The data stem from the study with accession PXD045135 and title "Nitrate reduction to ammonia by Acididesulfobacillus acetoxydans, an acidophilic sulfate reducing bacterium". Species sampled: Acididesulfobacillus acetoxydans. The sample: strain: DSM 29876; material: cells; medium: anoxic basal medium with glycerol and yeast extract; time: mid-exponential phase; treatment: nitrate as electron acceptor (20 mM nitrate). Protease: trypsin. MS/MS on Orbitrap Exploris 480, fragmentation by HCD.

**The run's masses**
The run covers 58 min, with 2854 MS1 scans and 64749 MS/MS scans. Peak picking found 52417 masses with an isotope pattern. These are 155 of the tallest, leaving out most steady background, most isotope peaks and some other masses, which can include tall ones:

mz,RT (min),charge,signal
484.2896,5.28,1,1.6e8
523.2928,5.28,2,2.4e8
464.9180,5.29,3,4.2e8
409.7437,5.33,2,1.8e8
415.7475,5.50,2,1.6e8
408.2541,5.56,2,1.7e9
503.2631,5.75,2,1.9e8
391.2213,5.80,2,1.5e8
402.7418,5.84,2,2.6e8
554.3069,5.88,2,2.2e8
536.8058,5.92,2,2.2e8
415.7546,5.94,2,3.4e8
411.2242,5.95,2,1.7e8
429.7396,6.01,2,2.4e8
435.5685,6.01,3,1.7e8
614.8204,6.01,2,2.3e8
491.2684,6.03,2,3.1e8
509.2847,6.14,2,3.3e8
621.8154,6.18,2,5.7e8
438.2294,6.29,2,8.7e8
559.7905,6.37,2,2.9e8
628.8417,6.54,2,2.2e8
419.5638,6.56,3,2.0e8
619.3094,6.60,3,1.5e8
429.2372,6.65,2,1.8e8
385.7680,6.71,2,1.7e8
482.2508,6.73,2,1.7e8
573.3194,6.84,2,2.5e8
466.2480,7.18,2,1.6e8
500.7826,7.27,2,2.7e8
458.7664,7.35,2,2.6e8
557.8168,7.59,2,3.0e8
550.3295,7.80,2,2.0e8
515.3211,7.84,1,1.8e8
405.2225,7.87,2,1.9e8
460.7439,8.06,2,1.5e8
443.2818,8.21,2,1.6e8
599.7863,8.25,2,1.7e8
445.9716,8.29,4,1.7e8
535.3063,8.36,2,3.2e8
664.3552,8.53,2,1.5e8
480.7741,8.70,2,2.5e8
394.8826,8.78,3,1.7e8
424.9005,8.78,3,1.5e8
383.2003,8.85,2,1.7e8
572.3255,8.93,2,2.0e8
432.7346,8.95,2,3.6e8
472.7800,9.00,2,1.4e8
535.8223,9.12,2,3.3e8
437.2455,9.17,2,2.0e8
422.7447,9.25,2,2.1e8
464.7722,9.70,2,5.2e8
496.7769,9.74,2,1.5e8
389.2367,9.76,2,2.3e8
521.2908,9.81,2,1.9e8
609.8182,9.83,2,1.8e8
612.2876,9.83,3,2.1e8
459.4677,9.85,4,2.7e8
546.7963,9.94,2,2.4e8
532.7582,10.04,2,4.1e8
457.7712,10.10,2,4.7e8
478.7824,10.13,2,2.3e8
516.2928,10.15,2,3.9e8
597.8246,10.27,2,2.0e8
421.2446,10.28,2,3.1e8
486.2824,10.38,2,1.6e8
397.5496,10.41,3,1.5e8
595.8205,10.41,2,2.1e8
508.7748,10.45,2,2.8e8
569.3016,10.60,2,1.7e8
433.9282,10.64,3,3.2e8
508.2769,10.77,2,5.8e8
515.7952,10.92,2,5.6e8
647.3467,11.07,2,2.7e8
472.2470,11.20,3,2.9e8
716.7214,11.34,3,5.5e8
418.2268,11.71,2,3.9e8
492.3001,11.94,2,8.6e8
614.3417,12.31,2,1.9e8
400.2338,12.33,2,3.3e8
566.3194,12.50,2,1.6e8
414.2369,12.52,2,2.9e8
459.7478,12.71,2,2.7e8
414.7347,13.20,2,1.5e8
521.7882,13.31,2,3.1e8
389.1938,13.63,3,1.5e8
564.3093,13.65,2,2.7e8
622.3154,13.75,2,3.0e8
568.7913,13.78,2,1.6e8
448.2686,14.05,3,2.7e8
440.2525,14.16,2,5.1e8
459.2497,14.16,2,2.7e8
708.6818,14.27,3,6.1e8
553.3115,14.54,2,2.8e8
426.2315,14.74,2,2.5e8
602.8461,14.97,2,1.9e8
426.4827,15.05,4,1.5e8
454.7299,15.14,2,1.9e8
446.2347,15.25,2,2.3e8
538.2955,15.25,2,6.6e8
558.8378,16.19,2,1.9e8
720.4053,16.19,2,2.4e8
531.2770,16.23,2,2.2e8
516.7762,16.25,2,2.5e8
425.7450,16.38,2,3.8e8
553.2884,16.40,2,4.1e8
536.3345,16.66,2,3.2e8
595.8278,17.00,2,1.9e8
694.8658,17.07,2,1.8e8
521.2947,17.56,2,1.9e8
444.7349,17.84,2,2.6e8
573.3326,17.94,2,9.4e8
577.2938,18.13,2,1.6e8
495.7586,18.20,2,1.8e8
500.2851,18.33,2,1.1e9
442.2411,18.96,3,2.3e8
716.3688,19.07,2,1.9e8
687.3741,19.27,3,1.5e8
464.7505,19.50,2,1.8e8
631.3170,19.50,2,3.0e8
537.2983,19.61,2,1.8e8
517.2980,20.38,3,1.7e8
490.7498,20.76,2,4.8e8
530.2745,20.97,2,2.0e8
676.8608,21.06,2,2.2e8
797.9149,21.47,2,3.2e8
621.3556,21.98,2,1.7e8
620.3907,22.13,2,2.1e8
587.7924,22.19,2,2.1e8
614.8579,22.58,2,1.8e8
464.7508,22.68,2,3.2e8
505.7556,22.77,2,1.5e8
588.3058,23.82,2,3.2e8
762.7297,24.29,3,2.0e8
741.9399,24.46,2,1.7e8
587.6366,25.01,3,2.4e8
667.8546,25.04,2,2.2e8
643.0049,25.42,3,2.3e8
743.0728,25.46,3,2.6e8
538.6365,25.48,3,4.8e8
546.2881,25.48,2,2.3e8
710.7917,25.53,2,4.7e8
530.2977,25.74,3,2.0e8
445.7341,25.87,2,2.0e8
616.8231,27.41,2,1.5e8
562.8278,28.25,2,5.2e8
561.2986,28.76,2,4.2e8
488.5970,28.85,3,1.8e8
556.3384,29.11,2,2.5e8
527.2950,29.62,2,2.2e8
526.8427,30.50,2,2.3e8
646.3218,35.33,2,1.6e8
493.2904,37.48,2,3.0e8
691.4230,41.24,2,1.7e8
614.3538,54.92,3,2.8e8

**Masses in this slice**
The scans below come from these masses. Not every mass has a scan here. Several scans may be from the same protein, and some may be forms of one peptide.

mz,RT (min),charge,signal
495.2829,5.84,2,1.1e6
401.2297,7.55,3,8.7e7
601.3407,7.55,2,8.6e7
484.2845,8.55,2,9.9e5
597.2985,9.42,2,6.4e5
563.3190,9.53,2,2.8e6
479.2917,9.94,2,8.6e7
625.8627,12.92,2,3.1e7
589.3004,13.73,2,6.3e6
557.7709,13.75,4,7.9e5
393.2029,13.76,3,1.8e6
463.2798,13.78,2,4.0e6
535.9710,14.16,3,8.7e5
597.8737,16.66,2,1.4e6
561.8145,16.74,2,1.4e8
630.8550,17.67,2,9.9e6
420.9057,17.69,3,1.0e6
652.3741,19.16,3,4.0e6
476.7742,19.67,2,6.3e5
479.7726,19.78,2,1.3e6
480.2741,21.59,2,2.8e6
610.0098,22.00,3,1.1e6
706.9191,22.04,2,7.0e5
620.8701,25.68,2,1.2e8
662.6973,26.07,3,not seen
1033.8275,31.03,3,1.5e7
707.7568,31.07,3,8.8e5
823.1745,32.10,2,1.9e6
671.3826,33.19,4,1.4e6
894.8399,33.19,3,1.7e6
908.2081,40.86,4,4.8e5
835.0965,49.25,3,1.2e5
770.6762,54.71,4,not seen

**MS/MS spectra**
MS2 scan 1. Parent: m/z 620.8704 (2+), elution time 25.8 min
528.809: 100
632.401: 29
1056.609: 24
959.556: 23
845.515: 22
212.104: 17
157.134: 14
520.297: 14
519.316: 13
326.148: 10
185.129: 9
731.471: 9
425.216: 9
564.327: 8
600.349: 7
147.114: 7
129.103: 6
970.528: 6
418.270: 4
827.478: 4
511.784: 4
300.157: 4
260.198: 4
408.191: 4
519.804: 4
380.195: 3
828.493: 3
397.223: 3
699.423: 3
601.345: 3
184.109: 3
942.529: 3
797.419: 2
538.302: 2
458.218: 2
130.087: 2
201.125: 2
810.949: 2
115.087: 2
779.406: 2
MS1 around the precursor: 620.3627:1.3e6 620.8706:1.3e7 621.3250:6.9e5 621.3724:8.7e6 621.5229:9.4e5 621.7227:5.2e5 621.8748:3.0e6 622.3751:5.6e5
Assigned peaks: 147.11: y1 +K; 260.20: y2 +L; 418.27: y4 +SA; 519.32: y5 +T; 632.40: y6 +L; 731.47: y7 +V; 845.52: y8 +N; 959.56: y9 +N; 1056.61: y10 +P; 528.81: y10^2; 564.33: y11^2 +A; 185.13: b2 +LA; 129.10: y1-H2O; 130.09: y1-NH3; 828.49: y8-NH3; 942.53: y9-NH3; 519.80: y10-H2O^2; 520.30: y10-NH3^2; 157.13: a2; 184.11: internal-PN-CO; 212.10: internal-PN; 326.15: internal-PNN; 425.22: internal-PNNV; 538.30: internal-PNNVL
Candidates:
1. LAPNNVLTSALK	almost certain, 99%
Source protein: Basic membrane protein (DEACI_0588, A0A8S0XX55)

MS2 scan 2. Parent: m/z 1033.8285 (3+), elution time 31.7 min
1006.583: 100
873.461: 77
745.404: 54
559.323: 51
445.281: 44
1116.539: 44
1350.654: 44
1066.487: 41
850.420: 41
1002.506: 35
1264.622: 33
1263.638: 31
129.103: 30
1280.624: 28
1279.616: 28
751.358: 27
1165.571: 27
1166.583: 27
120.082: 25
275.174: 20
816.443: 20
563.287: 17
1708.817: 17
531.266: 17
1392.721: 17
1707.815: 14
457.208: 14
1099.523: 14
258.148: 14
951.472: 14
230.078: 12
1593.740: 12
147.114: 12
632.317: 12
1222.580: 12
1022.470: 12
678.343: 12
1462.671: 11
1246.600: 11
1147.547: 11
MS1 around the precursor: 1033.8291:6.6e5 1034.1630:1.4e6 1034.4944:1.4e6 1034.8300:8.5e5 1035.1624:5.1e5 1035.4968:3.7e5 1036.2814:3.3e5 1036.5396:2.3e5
Assigned peaks: 147.11: y1 +K; 275.17: y2 +Q; 445.28: y4 +GL; 559.32: y5 +N; 745.40: y6 +W; 816.44: y7 +A; 873.46: y8 +G; 1002.51: y9 +E; 1116.54: y10 +N; 1263.64: y11 +F; 632.32: y11^2; 1350.65: y12 +S; 1593.74: y14 +DQ; 563.29: b5; 751.36: b7 +GM; 850.42: b8 +V; 951.47: b9 +T; 1066.49: b10 +D; 1165.57: b11 +V; 1222.58: b12 +G; 1279.62: b13 +G; 129.10: y1-H2O; 258.15: y2-NH3; 1099.52: y10-NH3; 1246.60: y11-NH3; 1147.55: b11-H2O; 230.08: internal-ND; 120.08: imm. F; 1166.58: b11 M+1; 1280.62: b13 M+1
Candidates:
1. ATFKDGMVTDVGGINDQSFNEGAWNGLQK	almost certain, 99%
Source protein: Basic membrane protein (DEACI_0588, A0A8S0XX55)

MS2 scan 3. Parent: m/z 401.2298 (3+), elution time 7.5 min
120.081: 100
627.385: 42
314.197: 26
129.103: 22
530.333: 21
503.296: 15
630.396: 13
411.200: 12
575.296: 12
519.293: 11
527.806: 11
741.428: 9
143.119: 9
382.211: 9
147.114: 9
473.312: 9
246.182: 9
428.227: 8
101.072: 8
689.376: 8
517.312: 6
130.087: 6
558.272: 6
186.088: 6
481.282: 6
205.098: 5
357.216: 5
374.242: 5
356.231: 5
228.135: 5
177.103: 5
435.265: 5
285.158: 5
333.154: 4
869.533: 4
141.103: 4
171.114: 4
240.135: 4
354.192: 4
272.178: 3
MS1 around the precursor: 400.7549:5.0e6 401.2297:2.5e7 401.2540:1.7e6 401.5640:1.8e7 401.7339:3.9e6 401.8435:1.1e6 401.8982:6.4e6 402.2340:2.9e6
Assigned peaks: 147.11: y1 +K; 246.18: y2 +V; 374.24: y3 +Q; 473.31: y4 +V; 530.33: y5 +G; 627.39: y6 +P; 314.20: y6^2; 741.43: y7 +N; 869.53: y8 +K; 435.27: y8^2; 527.81: y10^2 +GQ; 205.10: b2 +FG; 333.15: b3 +Q; 575.30: b5 +KN; 129.10: y1-H2O; 130.09: y1-NH3; 356.23: y3-H2O; 357.22: y3-NH3; 519.29: y10-NH3^2; 558.27: b5-NH3; 177.10: a2; 186.09: internal-GQ; 228.14: internal-VQ; 285.16: internal-GVQ; 382.21: internal-PGVQ; 428.23: internal-GQKN; 481.28: internal-PGVQV; 101.07: imm. Q; 120.08: imm. F
Candidates:
1. FGQKNPGVQVK	almost certain, 99%
Source protein: Basic membrane protein (DEACI_0588, A0A8S0XX55)

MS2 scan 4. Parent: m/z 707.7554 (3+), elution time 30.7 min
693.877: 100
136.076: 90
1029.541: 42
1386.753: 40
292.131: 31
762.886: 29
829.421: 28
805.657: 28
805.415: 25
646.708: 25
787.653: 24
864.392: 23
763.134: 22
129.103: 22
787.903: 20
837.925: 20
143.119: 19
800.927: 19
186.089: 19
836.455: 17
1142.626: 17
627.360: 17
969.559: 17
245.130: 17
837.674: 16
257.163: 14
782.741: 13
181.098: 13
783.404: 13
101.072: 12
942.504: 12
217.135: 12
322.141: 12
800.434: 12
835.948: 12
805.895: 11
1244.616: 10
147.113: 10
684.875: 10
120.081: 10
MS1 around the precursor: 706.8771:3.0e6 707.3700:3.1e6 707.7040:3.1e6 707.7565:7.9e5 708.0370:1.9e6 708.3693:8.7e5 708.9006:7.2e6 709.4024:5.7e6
Assigned peaks: -
Candidates: unidentified

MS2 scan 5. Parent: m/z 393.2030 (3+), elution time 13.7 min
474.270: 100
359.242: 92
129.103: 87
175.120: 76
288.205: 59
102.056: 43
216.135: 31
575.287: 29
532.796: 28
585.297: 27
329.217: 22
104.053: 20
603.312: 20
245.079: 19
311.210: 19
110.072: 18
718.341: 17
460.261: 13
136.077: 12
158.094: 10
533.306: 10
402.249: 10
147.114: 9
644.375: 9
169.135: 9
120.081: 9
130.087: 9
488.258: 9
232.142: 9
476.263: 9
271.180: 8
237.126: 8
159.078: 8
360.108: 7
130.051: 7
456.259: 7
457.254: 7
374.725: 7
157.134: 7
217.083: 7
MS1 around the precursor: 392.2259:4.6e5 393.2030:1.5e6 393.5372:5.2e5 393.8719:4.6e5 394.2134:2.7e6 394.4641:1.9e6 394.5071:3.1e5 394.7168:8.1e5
Assigned peaks: 175.12: y1 +R; 288.21: y2 +L; 359.24: y3 +A; 474.27: y4 +D; 603.31: y5 +E; 718.34: y6 +D; 216.14: b2 +SK; 329.22: b3 +L; 460.26: b4 +M; 575.29: b5 +D; 158.09: y1-NH3; 271.18: y2-NH3; 456.26: y4-H2O; 585.30: y5-H2O; 311.21: b3-H2O; 217.08: internal-DE-CO; 245.08: internal-DE; 360.11: internal-DED; 488.26: internal-KLMD; 102.06: imm. E; 104.05: imm. M
Candidates:
1. SKLMDEDALR	almost certain, 99%
Source protein: Bifunctional protein PyrR (pyrR, A0A8S0X6W9)

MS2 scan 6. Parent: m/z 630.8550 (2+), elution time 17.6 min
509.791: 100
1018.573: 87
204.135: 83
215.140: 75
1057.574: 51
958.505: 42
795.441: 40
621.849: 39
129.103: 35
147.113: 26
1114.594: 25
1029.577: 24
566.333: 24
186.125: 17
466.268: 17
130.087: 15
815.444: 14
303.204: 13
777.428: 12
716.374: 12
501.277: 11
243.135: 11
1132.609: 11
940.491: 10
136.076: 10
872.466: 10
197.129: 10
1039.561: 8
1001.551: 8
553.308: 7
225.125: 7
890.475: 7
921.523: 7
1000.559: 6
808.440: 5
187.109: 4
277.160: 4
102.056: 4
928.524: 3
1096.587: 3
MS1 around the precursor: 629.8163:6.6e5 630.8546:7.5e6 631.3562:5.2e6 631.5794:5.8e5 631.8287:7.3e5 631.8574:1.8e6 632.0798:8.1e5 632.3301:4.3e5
Assigned peaks: 147.11: y1 +K; 204.14: y2 +G; 303.20: y3 +V; 466.27: y4 +Y; 808.44: y7 +RAD; 921.52: y8 +I; 1018.57: y9 +P; 509.79: y9^2; 566.33: y10^2 +L; 243.14: b2 +EL; 795.44: b7; 958.51: b8 +Y; 1057.57: b9 +V; 1114.59: b10 +G; 129.10: y1-H2O; 130.09: y1-NH3; 186.13: y2-H2O; 187.11: y2-NH3; 1000.56: y9-H2O; 1001.55: y9-NH3; 501.28: y9-NH3^2; 225.13: b2-H2O; 777.43: b7-H2O; 940.49: b8-H2O; 1039.56: b9-H2O; 1096.59: b10-H2O; 102.06: a1; 215.14: a2; 1029.58: a9; 621.85: precursor-H2O^2; 716.37: internal-PIRADY; 136.08: imm. Y
Candidates:
1. ELPIRADYVGK	almost certain, 99%
Source protein: Bifunctional protein PyrR (pyrR, A0A8S0X6W9)

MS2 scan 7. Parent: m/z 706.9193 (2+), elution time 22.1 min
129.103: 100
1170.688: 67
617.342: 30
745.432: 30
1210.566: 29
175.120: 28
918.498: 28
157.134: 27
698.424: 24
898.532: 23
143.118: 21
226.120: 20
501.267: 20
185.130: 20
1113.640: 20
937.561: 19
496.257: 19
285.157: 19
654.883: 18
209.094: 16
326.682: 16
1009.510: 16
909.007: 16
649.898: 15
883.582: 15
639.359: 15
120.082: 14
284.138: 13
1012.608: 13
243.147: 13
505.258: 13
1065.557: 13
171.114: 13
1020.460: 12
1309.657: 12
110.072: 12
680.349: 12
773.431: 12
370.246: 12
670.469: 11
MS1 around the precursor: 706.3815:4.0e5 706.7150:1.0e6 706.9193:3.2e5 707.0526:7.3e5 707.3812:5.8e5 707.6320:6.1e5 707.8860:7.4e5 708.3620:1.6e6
Assigned peaks: 175.12: y1 +R; 670.47: y6; 883.58: y8 +NV; 1012.61: y9 +E; 1170.69: y11 +GT; 649.90: y12^2 +K; 243.15: b2 +NK; 226.12: b2-NH3
Candidates:
1. NKGTENVVLIGIR	almost certain, 99%
Source protein: Bifunctional protein PyrR (pyrR, A0A8S0X6W9)

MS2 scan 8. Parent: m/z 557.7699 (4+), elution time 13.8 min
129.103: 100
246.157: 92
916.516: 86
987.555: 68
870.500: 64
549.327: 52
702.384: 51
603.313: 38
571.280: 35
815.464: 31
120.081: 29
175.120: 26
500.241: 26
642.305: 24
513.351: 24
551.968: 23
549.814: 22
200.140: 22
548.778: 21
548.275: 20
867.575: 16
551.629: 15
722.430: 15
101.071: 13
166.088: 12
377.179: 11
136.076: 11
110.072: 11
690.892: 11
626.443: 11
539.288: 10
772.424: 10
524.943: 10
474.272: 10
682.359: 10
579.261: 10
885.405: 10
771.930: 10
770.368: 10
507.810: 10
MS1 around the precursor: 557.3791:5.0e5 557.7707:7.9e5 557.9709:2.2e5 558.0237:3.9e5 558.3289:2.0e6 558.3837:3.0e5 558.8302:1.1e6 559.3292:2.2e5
Assigned peaks: 175.12: y1 +R; 500.24: y4 +GMH; 571.28: y5 +A; 770.37: y7 +QA; 885.41: y8 +D; 579.26: y11^2 +NSA; 682.36: b6; 377.18: y7-NH3^2; 101.07: imm. Q; 110.07: imm. H; 120.08: imm. F
Candidates:
1. VKHETSLEFNSADQAAGMHR	highly likely, 90%
Source protein: Uncharacterized protein (DEACI_2922, A0A8S0W948)
Probably co-isolated: KATLVEIDAR, charge 2, m/z 558.32; its peaks: 200.14: b2; 246.16: y2; 474.27: y4; 603.31: y5; 702.38: y6; 815.46: y7; 870.50: b8; 916.52: y8; 987.56: y9

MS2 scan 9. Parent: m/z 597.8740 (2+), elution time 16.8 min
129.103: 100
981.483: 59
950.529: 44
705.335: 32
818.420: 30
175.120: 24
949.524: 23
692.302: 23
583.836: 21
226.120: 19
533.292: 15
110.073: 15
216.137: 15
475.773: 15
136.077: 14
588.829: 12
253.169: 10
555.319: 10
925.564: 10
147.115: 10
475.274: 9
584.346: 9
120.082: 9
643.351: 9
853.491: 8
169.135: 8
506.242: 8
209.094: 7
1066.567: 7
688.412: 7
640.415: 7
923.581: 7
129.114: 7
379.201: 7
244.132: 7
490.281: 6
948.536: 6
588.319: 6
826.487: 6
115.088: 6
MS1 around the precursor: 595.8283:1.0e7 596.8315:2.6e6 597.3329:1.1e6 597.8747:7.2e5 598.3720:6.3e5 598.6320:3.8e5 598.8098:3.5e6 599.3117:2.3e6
Assigned peaks: 175.12: y1 +R; 555.32: y5; 826.49: y8 +TGI; 925.56: y9 +V; 640.42: b6; 923.58: b9 +PVS; 253.17: b2-NH3; 129.11: imm. R
Candidates:
1. IRVTGIPVSPR	highly likely, 90%
Source protein: Lactose synthase/undecaprenyldiphospho-muramoylpentapeptide beta-N-acetylglucosaminyltransferase (DEACI_0080, A0A8S0W1K8)
Probably co-isolated: SKYLGDAWTR, charge 2, m/z 598.81; its peaks: 216.14: b2; 379.20: b3; 533.29: y4; 705.34: y6; 818.42: y7; 981.48: y8

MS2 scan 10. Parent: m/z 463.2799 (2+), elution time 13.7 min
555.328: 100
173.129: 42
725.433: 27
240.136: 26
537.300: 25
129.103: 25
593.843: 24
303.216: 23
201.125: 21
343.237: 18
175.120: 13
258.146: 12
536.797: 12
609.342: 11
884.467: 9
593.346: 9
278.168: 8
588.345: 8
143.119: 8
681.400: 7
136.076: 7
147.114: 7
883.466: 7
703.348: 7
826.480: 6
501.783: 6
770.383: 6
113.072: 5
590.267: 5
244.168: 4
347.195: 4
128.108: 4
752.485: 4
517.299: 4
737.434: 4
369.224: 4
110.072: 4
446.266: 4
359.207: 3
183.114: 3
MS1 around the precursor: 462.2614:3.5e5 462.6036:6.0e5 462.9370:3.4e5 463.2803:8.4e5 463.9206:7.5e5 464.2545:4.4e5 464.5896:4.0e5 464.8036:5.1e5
Relative to scan 9, this peptide measures about 269.19 Da lighter. The peaks in common include that scan's y1, y5 and y8.
Assigned peaks: 175.12: y1 +R; 359.21: y3 +SP; 555.33: y5 +PV; 278.17: y5^2; 725.43: y7 +GI; 826.48: y8 +T; 201.13: b2 +VT; 258.15: b3 +G; 183.11: b2-H2O; 240.14: b3-H2O; 173.13: a2
Candidates:
1. VTGIPVSPR	almost certain, 99%
Source protein: Lactose synthase/undecaprenyldiphospho-muramoylpentapeptide beta-N-acetylglucosaminyltransferase (DEACI_0080, A0A8S0W1K8)
Probably co-isolated: M(+15.99)NKAELVAAVAEK, charge 3, m/z 463.92; its peaks: 147.11: y1; 347.20: y3; 446.27: y4; 517.30: y5; 590.27: b5; 703.35: b6

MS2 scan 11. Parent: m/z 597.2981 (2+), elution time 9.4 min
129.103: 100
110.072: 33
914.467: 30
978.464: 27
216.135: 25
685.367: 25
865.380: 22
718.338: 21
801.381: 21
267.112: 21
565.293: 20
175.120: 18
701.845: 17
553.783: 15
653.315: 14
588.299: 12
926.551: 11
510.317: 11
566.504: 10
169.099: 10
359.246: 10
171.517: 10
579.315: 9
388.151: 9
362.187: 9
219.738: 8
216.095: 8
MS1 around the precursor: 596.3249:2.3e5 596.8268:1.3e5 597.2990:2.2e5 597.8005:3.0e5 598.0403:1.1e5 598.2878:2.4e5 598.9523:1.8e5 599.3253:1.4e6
Against scan 5, the neutral mass is about 15.99 Da heavier. The peaks in common include scan 5's b2, y1, y3 and y6.
Assigned peaks: 175.12: y1 +R; 359.25: y3 +AL; 718.34: y6 +DED; 865.38: y7 +M(+15.99); 978.46: y8 +L; 553.78: y9^2 +K; 216.14: b2 +SK; 801.38: y7-CH4SO; 914.47: y8-CH4SO; 588.30: precursor-H2O^2
Candidates:
1. SKLM(+15.99)DEDALR	almost certain, 99%
Source protein: Bifunctional protein PyrR (pyrR, A0A8S0X6W9)

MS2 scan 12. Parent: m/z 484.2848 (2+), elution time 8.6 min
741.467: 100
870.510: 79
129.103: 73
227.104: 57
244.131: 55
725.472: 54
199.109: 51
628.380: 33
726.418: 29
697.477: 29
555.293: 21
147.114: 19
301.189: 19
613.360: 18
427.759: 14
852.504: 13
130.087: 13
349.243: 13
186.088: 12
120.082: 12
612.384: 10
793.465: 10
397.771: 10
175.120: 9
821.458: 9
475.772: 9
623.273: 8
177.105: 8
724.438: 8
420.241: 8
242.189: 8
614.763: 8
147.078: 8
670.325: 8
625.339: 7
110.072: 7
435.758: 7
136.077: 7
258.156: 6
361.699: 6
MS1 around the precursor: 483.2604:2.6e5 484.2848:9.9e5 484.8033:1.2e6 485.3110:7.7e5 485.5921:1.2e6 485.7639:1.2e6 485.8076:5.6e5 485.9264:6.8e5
Assigned peaks: 147.11: y1 +K; 628.38: y5; 741.47: y6 +I; 870.51: y7 +E; 435.76: y7^2; 227.10: b2 +PE; 625.34: b5 +IER; 361.70: b6^2 +P; 821.46: b7 +V; 129.10: y1-H2O; 130.09: y1-NH3; 724.44: y6-NH3; 852.50: y7-H2O; 199.11: a2; 793.47: a7; 475.77: precursor-NH3^2
Candidates:
1. PEIERPVK	almost certain, 99%
Source protein: Amino acid/polyamine transporter I (DEACI_1035, A0A8S0WEU2)

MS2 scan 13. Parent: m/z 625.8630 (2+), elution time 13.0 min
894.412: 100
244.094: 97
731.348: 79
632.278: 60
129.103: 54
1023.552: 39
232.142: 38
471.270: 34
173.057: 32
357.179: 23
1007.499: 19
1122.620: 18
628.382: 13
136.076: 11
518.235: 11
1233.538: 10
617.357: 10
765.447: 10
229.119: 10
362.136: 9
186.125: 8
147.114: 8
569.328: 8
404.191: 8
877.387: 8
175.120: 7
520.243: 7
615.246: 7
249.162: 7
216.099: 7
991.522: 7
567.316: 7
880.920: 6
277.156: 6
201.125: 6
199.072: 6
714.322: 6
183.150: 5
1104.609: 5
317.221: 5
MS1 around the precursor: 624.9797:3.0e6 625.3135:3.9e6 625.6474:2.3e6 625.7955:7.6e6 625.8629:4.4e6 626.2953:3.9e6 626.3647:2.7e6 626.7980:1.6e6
Assigned peaks: 147.11: y1 +K; 317.22: y3 +GL; 567.32: y5 +SY; 1023.55: y10; 1122.62: y11 +V; 991.52: b10; 1104.61: b11 +L; 129.10: y1-H2O; 277.16: b6-H2O^2; 136.08: imm. Y
Candidates:
1. KVGGQTISYGLK	highly likely, 90%
Source protein: Basic membrane protein (DEACI_0588, A0A8S0XX55)

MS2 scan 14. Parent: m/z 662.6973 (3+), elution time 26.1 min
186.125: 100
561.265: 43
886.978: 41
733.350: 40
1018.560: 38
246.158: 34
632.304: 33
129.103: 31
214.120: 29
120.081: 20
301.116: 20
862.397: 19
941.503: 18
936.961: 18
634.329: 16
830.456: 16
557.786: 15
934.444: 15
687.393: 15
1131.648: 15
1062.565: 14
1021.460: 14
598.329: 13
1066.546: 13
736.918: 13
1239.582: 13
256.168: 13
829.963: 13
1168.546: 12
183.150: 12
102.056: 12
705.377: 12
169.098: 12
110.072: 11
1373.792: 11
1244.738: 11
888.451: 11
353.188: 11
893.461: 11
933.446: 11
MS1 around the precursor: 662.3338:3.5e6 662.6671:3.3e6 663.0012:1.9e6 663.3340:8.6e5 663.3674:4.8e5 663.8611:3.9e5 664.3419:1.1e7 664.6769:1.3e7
Assigned peaks: 1018.56: y9; 1131.65: y10 +I; 1244.74: y11 +L; 1373.79: y12 +E; 687.39: y12^2; 736.92: y13^2 +V; 829.96: y15^2 +DA; 886.98: y16^2 +N; 214.12: b2 +NV; 129.10: y1-H2O; 186.13: a2; 301.12: internal-NDA; 102.06: imm. E
Candidates:
1. NVNDAVELISQDVKEGKK	highly likely, 90%
Source protein: Basic membrane protein (DEACI_0588, A0A8S0XX55)
Probably co-isolated: IPSAQHLAFSAETAAEDAR, charge 3, m/z 662.33; its peaks: 246.16: y2; 561.27: y5; 632.30: y6; 733.35: y7; 862.40: y8

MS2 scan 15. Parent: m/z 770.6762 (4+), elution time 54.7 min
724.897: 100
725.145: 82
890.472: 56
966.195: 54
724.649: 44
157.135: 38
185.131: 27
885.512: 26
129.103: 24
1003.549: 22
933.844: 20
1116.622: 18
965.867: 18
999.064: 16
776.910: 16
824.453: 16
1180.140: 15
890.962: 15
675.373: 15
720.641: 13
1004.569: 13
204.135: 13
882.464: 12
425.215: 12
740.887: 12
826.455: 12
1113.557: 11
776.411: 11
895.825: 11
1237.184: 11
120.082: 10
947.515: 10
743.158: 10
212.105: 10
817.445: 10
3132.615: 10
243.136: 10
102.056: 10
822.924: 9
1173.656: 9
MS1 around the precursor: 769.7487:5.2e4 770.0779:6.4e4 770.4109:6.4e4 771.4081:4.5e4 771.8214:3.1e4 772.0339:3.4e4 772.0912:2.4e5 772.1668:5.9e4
Assigned peaks: 204.14: y2 +GK; 675.37: y6; 890.47: y8 +SQ; 1003.55: y9 +I; 1116.62: y10 +L; 822.92: y15^2; 824.45: y23^3; 965.87: y27^3; 724.65: y27^4; 185.13: b2 +LA; 129.10: y1-H2O; 157.14: a2; 425.22: internal-PNNV; 102.06: imm. E; 724.90: y27^4 M+1; 725.15: y27^4 M+2; 966.20: y27^3 M+1
Candidates:
1. LAPNNVLTSALKNVNDAVELISQDVKEGK	highly likely, 90%
Source protein: Basic membrane protein (DEACI_0588, A0A8S0XX55)

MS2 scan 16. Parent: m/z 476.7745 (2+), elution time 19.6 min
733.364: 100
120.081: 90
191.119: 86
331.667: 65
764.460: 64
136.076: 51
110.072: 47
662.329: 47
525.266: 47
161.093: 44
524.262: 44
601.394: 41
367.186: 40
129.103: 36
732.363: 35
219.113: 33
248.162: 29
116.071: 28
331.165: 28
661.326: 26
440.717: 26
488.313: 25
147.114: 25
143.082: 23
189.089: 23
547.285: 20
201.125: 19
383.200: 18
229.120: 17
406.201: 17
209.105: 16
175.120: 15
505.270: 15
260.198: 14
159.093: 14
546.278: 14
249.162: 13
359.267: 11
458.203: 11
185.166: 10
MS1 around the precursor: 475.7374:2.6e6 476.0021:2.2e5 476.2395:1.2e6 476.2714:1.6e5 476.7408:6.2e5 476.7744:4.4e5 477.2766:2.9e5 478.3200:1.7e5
Assigned peaks: 147.11: y1 +K; 260.20: y2 +I; 359.27: y3 +V; 488.31: y4 +E; 601.39: y5 +I; 764.46: y6 +Y; 189.09: b2 +ST; 129.10: y1-H2O; 161.09: a2; 406.20: internal-YIE; 505.27: internal-YIEV; 136.08: imm. Y
Candidates:
1. STYIEVIK	almost certain, 99%
Source protein: Lactose synthase/undecaprenyldiphospho-muramoylpentapeptide beta-N-acetylglucosaminyltransferase (DEACI_0080, A0A8S0W1K8)

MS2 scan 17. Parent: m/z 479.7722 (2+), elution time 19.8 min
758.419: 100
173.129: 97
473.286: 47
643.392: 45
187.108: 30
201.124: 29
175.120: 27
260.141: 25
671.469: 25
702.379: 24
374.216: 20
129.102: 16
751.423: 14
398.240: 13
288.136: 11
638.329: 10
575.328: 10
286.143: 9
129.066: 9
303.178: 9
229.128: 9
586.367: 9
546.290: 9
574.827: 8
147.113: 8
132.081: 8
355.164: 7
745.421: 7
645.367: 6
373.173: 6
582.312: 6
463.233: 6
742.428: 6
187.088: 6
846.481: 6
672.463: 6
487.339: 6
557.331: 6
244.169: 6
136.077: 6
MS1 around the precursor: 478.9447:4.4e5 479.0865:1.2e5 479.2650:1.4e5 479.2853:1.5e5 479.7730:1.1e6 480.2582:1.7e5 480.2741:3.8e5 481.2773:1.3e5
Assigned peaks: 175.12: y1 +R; 303.18: y3 +GA; 374.22: y4 +A; 473.29: y5 +V; 586.37: y6 +L; 643.39: y7 +G; 758.42: y8 +D; 201.12: b2 +SL; 373.17: b4 +DG; 229.13: y2-NH3; 355.16: b4-H2O; 173.13: a2; 129.07: internal-AG; 286.14: internal-LDG
Candidates:
1. SLDGLVAGAR	almost certain, 99%
Source protein: Lactose synthase/undecaprenyldiphospho-muramoylpentapeptide beta-N-acetylglucosaminyltransferase (DEACI_0080, A0A8S0W1K8)

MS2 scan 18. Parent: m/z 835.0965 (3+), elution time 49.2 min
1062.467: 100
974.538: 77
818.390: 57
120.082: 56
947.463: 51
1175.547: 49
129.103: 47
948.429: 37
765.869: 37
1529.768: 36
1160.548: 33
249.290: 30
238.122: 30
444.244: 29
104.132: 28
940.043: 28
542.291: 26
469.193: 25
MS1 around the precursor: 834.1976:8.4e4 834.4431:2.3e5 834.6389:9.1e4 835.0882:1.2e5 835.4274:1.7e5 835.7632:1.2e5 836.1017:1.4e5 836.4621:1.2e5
Assigned peaks: 818.39: y6; 1062.47: y8 +DE; 1175.55: y9 +I; 974.54: b10; 120.08: imm. F
Candidates:
1. TDKVGFIGGVPGTVIDEFEYGFR	about even, 60%
Source protein: Basic membrane protein (DEACI_0588, A0A8S0XX55), if the peptide is right

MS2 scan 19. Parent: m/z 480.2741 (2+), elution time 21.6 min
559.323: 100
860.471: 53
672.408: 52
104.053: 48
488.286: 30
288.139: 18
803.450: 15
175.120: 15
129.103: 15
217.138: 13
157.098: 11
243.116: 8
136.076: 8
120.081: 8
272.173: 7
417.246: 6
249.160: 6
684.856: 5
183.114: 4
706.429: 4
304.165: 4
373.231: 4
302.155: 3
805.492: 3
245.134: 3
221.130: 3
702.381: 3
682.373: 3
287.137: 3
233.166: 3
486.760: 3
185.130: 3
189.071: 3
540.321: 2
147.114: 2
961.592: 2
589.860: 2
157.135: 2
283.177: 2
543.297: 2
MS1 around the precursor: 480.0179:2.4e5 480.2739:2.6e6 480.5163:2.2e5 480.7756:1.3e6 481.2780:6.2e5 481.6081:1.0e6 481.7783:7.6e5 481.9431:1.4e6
Assigned peaks: 175.12: y1 +R; 304.17: y2 +E; 417.25: y3 +I; 488.29: y4 +A; 559.32: y5 +A; 672.41: y6 +I; 803.45: y7 +M; 860.47: y8 +G; 157.10: b2 +VG; 288.14: b3 +M; 543.30: b6 +IAA; 287.14: y2-NH3; 129.10: a2; 157.14: internal-IA-CO; 185.13: internal-IA; 189.07: internal-GM; 217.14: internal-MI-CO; 245.13: internal-MI; 302.16: internal-GMI; 104.05: imm. M
Candidates:
1. VGMIAAIER	almost certain, 99%
Source protein: Galactose-6-phosphate isomerase/Ribose-5-phosphate isomerase (DEACI_0368, A0A8S0WVN3)

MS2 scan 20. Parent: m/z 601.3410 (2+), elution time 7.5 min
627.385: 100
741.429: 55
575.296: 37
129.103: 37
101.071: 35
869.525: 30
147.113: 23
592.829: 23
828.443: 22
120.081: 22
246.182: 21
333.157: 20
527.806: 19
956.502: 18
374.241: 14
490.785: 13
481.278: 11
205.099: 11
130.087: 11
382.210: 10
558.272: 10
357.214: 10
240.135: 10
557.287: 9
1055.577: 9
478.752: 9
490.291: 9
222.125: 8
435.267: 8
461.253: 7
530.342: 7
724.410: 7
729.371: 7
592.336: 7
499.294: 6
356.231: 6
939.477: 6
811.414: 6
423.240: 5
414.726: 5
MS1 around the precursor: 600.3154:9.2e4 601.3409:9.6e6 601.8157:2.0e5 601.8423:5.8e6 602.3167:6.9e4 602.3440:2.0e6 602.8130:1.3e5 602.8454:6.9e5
The same neutral mass as scan 3, at another charge and at about the same time. Recurring here: scan 3's y1, y2, y3, y6, y7, y8, y8^2 and y10^2.
Assigned peaks: 147.11: y1 +K; 246.18: y2 +V; 374.24: y3 +Q; 627.39: y6 +PGV; 741.43: y7 +N; 869.53: y8 +K; 435.27: y8^2; 499.29: y9^2 +Q; 527.81: y10^2 +G; 205.10: b2 +FG; 333.16: b3 +Q; 461.25: b4 +K; 575.30: b5 +N; 729.37: b7 +PG; 828.44: b8 +V; 414.73: b8^2; 956.50: b9 +Q; 478.75: b9^2; 1055.58: b10 +V; 129.10: y1-H2O; 130.09: y1-NH3; 356.23: y3-H2O; 357.21: y3-NH3; 490.79: y9-NH3^2; 557.29: b5-H2O; 558.27: b5-NH3; 811.41: b8-NH3; 939.48: b9-NH3; 592.34: precursor-H2O^2; 592.83: precursor-NH3^2; 382.21: internal-PGVQ; 481.28: internal-PGVQV; 101.07: imm. Q; 120.08: imm. F
Candidates:
1. FGQKNPGVQVK	almost certain, 99%
Source protein: Basic membrane protein (DEACI_0588, A0A8S0XX55)

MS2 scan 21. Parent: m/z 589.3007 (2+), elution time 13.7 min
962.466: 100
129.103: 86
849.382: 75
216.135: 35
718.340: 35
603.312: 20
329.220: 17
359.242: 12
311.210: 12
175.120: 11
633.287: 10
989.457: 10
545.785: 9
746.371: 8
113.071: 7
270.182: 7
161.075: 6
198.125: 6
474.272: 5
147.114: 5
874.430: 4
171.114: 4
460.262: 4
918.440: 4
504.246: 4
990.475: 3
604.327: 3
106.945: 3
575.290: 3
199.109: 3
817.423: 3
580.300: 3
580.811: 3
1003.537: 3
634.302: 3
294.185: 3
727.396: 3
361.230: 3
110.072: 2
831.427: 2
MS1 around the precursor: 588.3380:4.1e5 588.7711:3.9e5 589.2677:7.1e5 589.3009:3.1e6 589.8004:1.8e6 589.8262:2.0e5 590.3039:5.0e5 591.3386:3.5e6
The same neutral mass as scan 5, in a different charge state and at about the same time. Recurring here: scan 5's b3, b4, b5, y1, y3, y4, y5 and y6.
Assigned peaks: 175.12: y1 +R; 359.24: y3 +AL; 474.27: y4 +D; 603.31: y5 +E; 718.34: y6 +D; 849.38: y7 +M; 962.47: y8 +L; 545.79: y9^2 +K; 216.14: b2 +SK; 329.22: b3 +L; 460.26: b4 +M; 575.29: b5 +D; 198.13: b2-H2O; 199.11: b2-NH3; 311.21: b3-H2O; 580.30: precursor-H2O^2
Candidates:
1. SKLMDEDALR	almost certain, 99%
Source protein: Bifunctional protein PyrR (pyrR, A0A8S0X6W9)
Probably co-isolated: GMNGAIEEAER, charge 2, m/z 588.77; its peaks: 504.25: y4; 633.29: y5; 746.37: y6; 874.43: y8

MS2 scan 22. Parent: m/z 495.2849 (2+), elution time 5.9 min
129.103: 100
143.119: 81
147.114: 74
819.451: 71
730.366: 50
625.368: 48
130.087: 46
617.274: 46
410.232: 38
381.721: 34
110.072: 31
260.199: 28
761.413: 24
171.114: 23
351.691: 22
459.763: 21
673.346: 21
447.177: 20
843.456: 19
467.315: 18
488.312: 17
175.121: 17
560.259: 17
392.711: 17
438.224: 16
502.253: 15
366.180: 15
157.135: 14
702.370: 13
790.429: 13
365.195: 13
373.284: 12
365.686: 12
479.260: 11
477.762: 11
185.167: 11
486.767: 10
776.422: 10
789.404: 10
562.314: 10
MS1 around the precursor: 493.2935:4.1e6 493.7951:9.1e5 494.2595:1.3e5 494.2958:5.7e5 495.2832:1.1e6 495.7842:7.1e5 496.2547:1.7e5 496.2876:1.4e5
Assigned peaks: 147.11: y1 +K; 260.20: y2 +L; 373.28: y3 +I; 488.31: y4 +D; 625.37: y5 +H; 381.72: y6^2 +H; 819.45: y7 +G; 410.23: y7^2; 459.76: y8^2 +V; 171.11: b2 +AV; 365.20: b4 +GH; 502.25: b5 +H; 617.27: b6 +D; 730.37: b7 +I; 365.69: b7^2; 843.46: b8 +L; 129.10: y1-H2O; 130.09: y1-NH3; 143.12: a2; 702.37: a7; 486.77: precursor-NH3^2; 366.18: internal-HDI; 447.18: internal-GHHD; 479.26: internal-HDIL; 110.07: imm. H
Candidates:
1. AVGHHDILK	almost certain, 99%
Source protein: Addiction module toxin, Txe/YoeB (DEACI_2882, A0A8S0W966)

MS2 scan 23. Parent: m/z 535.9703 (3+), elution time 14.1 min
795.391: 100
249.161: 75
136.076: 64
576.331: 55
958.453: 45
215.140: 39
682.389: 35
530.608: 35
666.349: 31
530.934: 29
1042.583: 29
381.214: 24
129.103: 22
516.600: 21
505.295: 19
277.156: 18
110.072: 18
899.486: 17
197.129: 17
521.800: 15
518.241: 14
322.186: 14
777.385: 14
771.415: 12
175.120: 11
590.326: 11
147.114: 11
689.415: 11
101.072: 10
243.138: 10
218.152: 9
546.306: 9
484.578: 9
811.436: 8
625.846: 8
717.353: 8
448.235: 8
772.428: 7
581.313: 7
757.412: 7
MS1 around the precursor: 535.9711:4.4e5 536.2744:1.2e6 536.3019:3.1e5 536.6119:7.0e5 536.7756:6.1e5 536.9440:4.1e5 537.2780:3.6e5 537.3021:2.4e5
Assigned peaks: 147.11: y1 +K; 505.30: y4 +AMR; 576.33: y5 +A; 689.42: y6 +I; 1042.58: y9 +PQQ; 521.80: y9^2; 590.33: y10^2 +H; 625.85: y11^2 +A; 682.39: y12^2 +L; 243.14: b2 +EI; 129.10: y1-H2O; 546.31: b5-H2O; 322.19: b6-H2O^2; 771.42: b7-H2O; 899.49: b8-H2O; 215.14: a2; 101.07: imm. Q; 110.07: imm. H
Candidates:
1. EILAHPQQIAAMRK	almost certain, 99%
Source protein: Lactose synthase/undecaprenyldiphospho-muramoylpentapeptide beta-N-acetylglucosaminyltransferase (DEACI_0080, A0A8S0W1K8)
Probably co-isolated: LYEEGVYAK, charge 2, m/z 536.27; its peaks: 218.15: y2; 277.16: b2; 381.21: y3; 666.35: y6; 795.39: y7; 958.45: y8

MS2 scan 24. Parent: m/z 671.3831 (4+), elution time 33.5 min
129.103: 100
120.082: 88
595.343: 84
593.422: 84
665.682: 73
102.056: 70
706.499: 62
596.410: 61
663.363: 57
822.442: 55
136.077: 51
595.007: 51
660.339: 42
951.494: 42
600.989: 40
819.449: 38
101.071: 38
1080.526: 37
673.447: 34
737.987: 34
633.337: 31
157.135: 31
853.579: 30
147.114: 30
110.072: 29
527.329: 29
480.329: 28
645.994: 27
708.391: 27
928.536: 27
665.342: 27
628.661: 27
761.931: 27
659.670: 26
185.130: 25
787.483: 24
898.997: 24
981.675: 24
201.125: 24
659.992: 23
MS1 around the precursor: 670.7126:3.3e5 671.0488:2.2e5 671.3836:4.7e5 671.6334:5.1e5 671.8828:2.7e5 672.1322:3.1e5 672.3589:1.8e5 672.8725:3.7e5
Assigned peaks: 147.11: y1 +K; 708.39: y6; 822.44: y7 +N; 951.49: y8 +E; 1080.53: y9 +E; 659.67: y17^3; 480.33: b4; 593.42: b5 +L; 706.50: b6 +I; 853.58: b7 +F; 981.68: b8 +K; 596.41: b10^2 +PI; 673.45: b12^2 +PG; 129.10: y1-H2O; 101.07: imm. Q; 102.06: imm. E; 120.08: imm. F
Candidates:
1. RIPLLIFKPIPGQEEENATFLEK	almost certain, 99%
Source protein: Lactose synthase/undecaprenyldiphospho-muramoylpentapeptide beta-N-acetylglucosaminyltransferase (DEACI_0080, A0A8S0W1K8)

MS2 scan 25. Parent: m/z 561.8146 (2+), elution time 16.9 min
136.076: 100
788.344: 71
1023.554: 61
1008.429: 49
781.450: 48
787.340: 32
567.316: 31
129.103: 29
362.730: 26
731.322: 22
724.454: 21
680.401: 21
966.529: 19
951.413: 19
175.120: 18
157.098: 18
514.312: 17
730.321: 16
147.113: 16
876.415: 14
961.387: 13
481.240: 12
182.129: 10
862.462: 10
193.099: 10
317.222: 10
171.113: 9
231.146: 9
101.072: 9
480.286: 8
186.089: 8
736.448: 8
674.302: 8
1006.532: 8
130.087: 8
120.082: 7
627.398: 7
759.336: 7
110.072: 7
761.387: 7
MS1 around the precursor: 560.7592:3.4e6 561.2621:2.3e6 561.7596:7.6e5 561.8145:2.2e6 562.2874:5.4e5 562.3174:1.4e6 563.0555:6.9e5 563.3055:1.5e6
Relative to scan 13, this peptide measures about 128.10 Da lighter. The peaks in common include that scan's y1, y3, y5 and y10.
Assigned peaks: 147.11: y1 +K; 317.22: y3 +GL; 480.29: y4 +Y; 567.32: y5 +S; 680.40: y6 +I; 781.45: y7 +T; 966.53: y9 +GQ; 1023.55: y10 +G; 157.10: b2 +VG; 130.09: y1-NH3; 1006.53: y10-NH3; 129.10: a2; 171.11: internal-GL; 186.09: internal-GQ; 101.07: imm. Q; 136.08: imm. Y
Candidates:
1. VGGQTISYGLK	almost certain, 99%
Source protein: Basic membrane protein (DEACI_0588, A0A8S0XX55)

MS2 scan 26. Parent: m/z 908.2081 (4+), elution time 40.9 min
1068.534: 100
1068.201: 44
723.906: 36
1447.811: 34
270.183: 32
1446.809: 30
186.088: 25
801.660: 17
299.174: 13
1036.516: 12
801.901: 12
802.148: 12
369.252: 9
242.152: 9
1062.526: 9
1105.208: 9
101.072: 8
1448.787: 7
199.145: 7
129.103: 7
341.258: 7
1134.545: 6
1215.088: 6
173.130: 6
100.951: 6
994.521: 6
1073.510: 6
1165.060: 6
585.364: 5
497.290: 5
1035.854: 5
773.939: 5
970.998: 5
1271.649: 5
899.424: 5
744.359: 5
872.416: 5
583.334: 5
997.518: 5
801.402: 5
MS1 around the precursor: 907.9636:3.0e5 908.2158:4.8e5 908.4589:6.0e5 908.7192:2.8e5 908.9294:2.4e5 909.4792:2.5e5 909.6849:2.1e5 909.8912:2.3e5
Assigned peaks: 744.36: y6; 872.42: y7 +Q; 1068.20: y28^3; 186.09: b2 +AN; 299.17: b3 +L; 1035.85: b28^3; 101.07: imm. Q; 1068.53: y28^3 M+1
Candidates:
1. ANLQPPTTFAEFEKDAQVLTNAQNKQYGFAMR picked at isotope +1	about even, 40%
2. ANLQPPTTFAEFEKDAQVLTN(+0.98)AQNKQYGFAMR	less likely, 10%
3. ANLQPPTTFAEFEKDAQVLTNAQN(+0.98)KQYGFAMR	less likely, 10%
A deamidated peptide is hard to tell from a heavier isotope of the unmodified one.
Source protein: ABC transporter, solute-binding protein (DEACI_0476, A0A8S0Y4U6), if the peptide is right

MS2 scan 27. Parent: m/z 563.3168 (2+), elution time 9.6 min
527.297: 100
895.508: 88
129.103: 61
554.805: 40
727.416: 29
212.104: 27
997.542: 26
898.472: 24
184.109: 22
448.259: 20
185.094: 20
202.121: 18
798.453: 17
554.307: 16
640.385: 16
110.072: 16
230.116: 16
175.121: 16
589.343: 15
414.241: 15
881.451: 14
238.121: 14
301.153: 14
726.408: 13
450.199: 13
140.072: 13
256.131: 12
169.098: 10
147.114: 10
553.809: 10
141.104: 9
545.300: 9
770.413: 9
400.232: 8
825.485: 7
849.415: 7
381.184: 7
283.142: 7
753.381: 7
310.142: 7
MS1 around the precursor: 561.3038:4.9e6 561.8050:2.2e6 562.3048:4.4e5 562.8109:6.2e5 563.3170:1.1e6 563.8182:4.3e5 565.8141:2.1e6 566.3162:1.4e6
Assigned peaks: 147.11: y1 +K; 301.15: y3 +D(-18.01)G; 414.24: y4 +I; 770.41: y7 +QDI; 898.47: y8 +Q; 997.54: y9 +V; 825.49: b7; 129.10: y1-H2O; 283.14: y3-H2O; 753.38: y7-NH3; 881.45: y8-NH3; 554.81: precursor-NH3^2
Candidates:
1. KVQQDIID(-18.01)GK	more likely than not, 80%
Source protein: Basic membrane protein (DEACI_0588, A0A8S0XX55), if the peptide is right

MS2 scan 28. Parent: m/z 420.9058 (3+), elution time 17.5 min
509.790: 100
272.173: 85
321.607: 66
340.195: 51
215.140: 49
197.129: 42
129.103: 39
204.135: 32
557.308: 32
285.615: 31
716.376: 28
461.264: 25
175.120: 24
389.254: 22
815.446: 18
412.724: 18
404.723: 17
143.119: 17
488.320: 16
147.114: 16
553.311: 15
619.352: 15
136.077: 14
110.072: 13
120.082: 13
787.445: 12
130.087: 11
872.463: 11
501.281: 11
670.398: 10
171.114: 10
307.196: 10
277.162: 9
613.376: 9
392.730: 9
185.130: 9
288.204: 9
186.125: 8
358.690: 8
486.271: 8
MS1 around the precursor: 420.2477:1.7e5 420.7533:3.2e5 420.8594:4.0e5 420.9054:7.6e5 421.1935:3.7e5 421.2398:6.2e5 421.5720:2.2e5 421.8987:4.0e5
The same neutral mass as scan 6, in a different charge state and at about the same time. Shared peaks include that scan's y1, y2 and y9^2.
Assigned peaks: 147.11: y1 +K; 204.14: y2 +G; 404.72: y7^2; 461.26: y8^2 +I; 509.79: y9^2 +P; 340.20: y9^3; 129.10: y1-H2O; 130.09: y1-NH3; 186.13: y2-H2O; 501.28: y9-NH3^2; 215.14: a2; 553.31: internal-PIRAD; 716.38: internal-PIRADY; 136.08: imm. Y
Candidates:
1. ELPIRADYVGK	almost certain, 99%
Source protein: Bifunctional protein PyrR (pyrR, A0A8S0X6W9)

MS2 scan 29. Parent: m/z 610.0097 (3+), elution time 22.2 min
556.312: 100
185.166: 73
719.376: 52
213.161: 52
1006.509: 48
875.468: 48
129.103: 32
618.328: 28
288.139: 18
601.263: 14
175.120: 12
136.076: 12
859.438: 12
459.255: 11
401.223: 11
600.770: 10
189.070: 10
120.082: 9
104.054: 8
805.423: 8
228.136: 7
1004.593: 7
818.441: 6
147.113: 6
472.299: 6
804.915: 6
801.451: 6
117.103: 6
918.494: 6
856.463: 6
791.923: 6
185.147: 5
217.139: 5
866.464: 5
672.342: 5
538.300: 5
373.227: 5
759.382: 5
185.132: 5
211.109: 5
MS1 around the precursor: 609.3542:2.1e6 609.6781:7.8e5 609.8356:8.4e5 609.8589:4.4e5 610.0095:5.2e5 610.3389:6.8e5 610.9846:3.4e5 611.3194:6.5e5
Assigned peaks: -
Candidates: unknown

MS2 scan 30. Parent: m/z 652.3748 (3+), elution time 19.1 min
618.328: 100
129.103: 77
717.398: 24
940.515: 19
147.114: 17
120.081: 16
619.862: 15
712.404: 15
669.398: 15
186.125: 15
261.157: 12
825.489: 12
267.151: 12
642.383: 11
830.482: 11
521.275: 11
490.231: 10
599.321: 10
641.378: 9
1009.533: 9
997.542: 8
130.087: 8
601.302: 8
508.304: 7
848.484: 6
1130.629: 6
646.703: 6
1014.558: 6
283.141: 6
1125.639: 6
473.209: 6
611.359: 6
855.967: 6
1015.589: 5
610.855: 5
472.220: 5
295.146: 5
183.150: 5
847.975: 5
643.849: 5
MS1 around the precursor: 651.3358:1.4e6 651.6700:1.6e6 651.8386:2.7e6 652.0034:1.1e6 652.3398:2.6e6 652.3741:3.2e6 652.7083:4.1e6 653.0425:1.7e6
Assigned peaks: 147.11: y1 +K; 261.16: y2 +N; 521.28: y4 +PY; 618.33: y5 +P; 717.40: y6 +V; 830.48: y7 +I; 508.30: y9^2 +GK; 1130.63: y10 +D; 599.32: b5; 712.40: b6 +I; 825.49: b7 +I; 940.52: b8 +D; 997.54: b9 +G; 1125.64: b10 +K; 619.86: b11^2 +I; 669.40: b12^2 +V; 847.98: b15^2 +PPY; 129.10: y1-H2O; 130.09: y1-NH3; 601.30: y5-NH3; 855.97: y15-NH3^2; 610.86: b11-H2O^2; 646.70: precursor-NH3^3; 186.13: internal-GK; 472.22: internal-PPYN; 611.36: b11-H2O^2 M+1; 848.48: b15^2 M+1
Candidates:
1. KVQQDIIDGKIVPPYNK	almost certain, 99%
Source protein: Basic membrane protein (DEACI_0588, A0A8S0XX55)

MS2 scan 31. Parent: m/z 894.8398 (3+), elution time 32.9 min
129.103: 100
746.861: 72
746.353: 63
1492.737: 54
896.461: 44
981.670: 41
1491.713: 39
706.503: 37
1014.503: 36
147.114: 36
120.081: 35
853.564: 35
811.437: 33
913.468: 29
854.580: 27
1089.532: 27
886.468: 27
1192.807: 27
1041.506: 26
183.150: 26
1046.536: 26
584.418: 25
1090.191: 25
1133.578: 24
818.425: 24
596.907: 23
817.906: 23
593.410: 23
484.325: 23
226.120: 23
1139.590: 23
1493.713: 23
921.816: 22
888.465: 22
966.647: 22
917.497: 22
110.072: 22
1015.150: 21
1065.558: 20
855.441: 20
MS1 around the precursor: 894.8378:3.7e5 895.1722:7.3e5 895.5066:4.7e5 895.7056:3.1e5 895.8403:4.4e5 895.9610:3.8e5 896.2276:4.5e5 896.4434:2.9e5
The same neutral mass as scan 24, in a different charge state. The peaks in common include scan 24's b5, b6, b7, b8 and y1.
Assigned peaks: 147.11: y1 +K; 1491.71: y13; 746.35: y13^2; 593.41: b5; 706.50: b6 +I; 853.56: b7 +F; 981.67: b8 +K; 129.10: y1-H2O; 120.08: imm. F; 746.86: y13^2 M+1
Candidates:
1. RIPLLIFKPIPGQEEENATFLEK	highly likely, 90%
Source protein: Lactose synthase/undecaprenyldiphospho-muramoylpentapeptide beta-N-acetylglucosaminyltransferase (DEACI_0080, A0A8S0W1K8)

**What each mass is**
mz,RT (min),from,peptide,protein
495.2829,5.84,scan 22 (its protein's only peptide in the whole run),AVGHHDILK,"Addiction module toxin, Txe/YoeB (A0A8S0W966) (rests on one peptide)"
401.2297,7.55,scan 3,FGQKNPGVQVK,Basic membrane protein (A0A8S0XX55)
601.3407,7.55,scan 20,FGQKNPGVQVK,Basic membrane protein (A0A8S0XX55)
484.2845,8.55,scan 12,PEIERPVK,Amino acid/polyamine transporter I (A0A8S0WEU2)
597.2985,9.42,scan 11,SKLM(+15.99)DEDALR,pyrR
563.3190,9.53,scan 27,KVQQDIID(-18.01)GK (uncertain),"Basic membrane protein (A0A8S0XX55), if the peptide is right"
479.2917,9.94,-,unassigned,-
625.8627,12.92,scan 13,KVGGQTISYGLK,Basic membrane protein (A0A8S0XX55)
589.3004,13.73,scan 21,SKLMDEDALR,pyrR
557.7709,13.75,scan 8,VKHETSLEFNSADQAAGMHR,Uncharacterized protein (A0A8S0W948)
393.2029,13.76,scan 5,SKLMDEDALR,pyrR
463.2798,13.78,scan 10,VTGIPVSPR,Lactose synthase/undecaprenyldiphospho-muramoylpentapeptide beta-N-acetylglucosaminyltransferase (A0A8S0W1K8)
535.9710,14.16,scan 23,EILAHPQQIAAMRK,Lactose synthase/undecaprenyldiphospho-muramoylpentapeptide beta-N-acetylglucosaminyltransferase (A0A8S0W1K8)
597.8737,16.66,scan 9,IRVTGIPVSPR,Lactose synthase/undecaprenyldiphospho-muramoylpentapeptide beta-N-acetylglucosaminyltransferase (A0A8S0W1K8)
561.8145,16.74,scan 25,VGGQTISYGLK,Basic membrane protein (A0A8S0XX55)
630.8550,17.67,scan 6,ELPIRADYVGK,pyrR
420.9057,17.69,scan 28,ELPIRADYVGK,pyrR
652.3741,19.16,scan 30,KVQQDIIDGKIVPPYNK,Basic membrane protein (A0A8S0XX55)
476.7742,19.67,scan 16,STYIEVIK,Lactose synthase/undecaprenyldiphospho-muramoylpentapeptide beta-N-acetylglucosaminyltransferase (A0A8S0W1K8)
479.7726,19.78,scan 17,SLDGLVAGAR,Lactose synthase/undecaprenyldiphospho-muramoylpentapeptide beta-N-acetylglucosaminyltransferase (A0A8S0W1K8)
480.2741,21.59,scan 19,VGMIAAIER,Galactose-6-phosphate isomerase/Ribose-5-phosphate isomerase (A0A8S0WVN3)
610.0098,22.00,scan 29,unassigned,-
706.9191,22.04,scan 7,NKGTENVVLIGIR,pyrR
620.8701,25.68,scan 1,LAPNNVLTSALK,Basic membrane protein (A0A8S0XX55)
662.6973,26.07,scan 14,NVNDAVELISQDVKEGKK,Basic membrane protein (A0A8S0XX55)
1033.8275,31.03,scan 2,ATFKDGMVTDVGGINDQSFNEGAWNGLQK,Basic membrane protein (A0A8S0XX55)
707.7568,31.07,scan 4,unassigned,-
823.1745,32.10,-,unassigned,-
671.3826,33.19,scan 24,RIPLLIFKPIPGQEEENATFLEK,Lactose synthase/undecaprenyldiphospho-muramoylpentapeptide beta-N-acetylglucosaminyltransferase (A0A8S0W1K8)
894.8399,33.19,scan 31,RIPLLIFKPIPGQEEENATFLEK,Lactose synthase/undecaprenyldiphospho-muramoylpentapeptide beta-N-acetylglucosaminyltransferase (A0A8S0W1K8)
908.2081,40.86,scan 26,ANLQPPTTFAEFEKDAQVLTNAQNKQYGFAMR picked at isotope +1 (only a guess),"ABC transporter, solute-binding protein (A0A8S0Y4U6), if the peptide is right"
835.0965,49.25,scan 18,TDKVGFIGGVPGTVIDEFEYGFR (uncertain),"Basic membrane protein (A0A8S0XX55), if the peptide is right"
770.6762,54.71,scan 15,LAPNNVLTSALKNVNDAVELISQDVKEGK,Basic membrane protein (A0A8S0XX55)

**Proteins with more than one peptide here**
- Scans 1, 2, 3, 13, 14, 15, 20, 25 and 30: 8 peptides of Basic membrane protein (DEACI_0588, A0A8S0XX55). These scans cover residues 38-77, 262-302 and 328-344 of its 355 residues. Scans 18 and 27 may belong here too.
- Scans 5, 6, 7, 11, 21 and 28: 3 peptides of Bifunctional protein PyrR (pyrR, A0A8S0X6W9). These scans cover residues 7-16, 30-42 and 142-152 of its 184 residues.
- Scans 9, 10, 16, 17, 23, 24 and 31: 6 peptides of Lactose synthase/undecaprenyldiphospho-muramoylpentapeptide beta-N-acetylglucosaminyltransferase (DEACI_0080, A0A8S0W1K8). These scans cover residues 56-63, 175-185, 250-259, 297-319 and 338-351 of its 383 residues.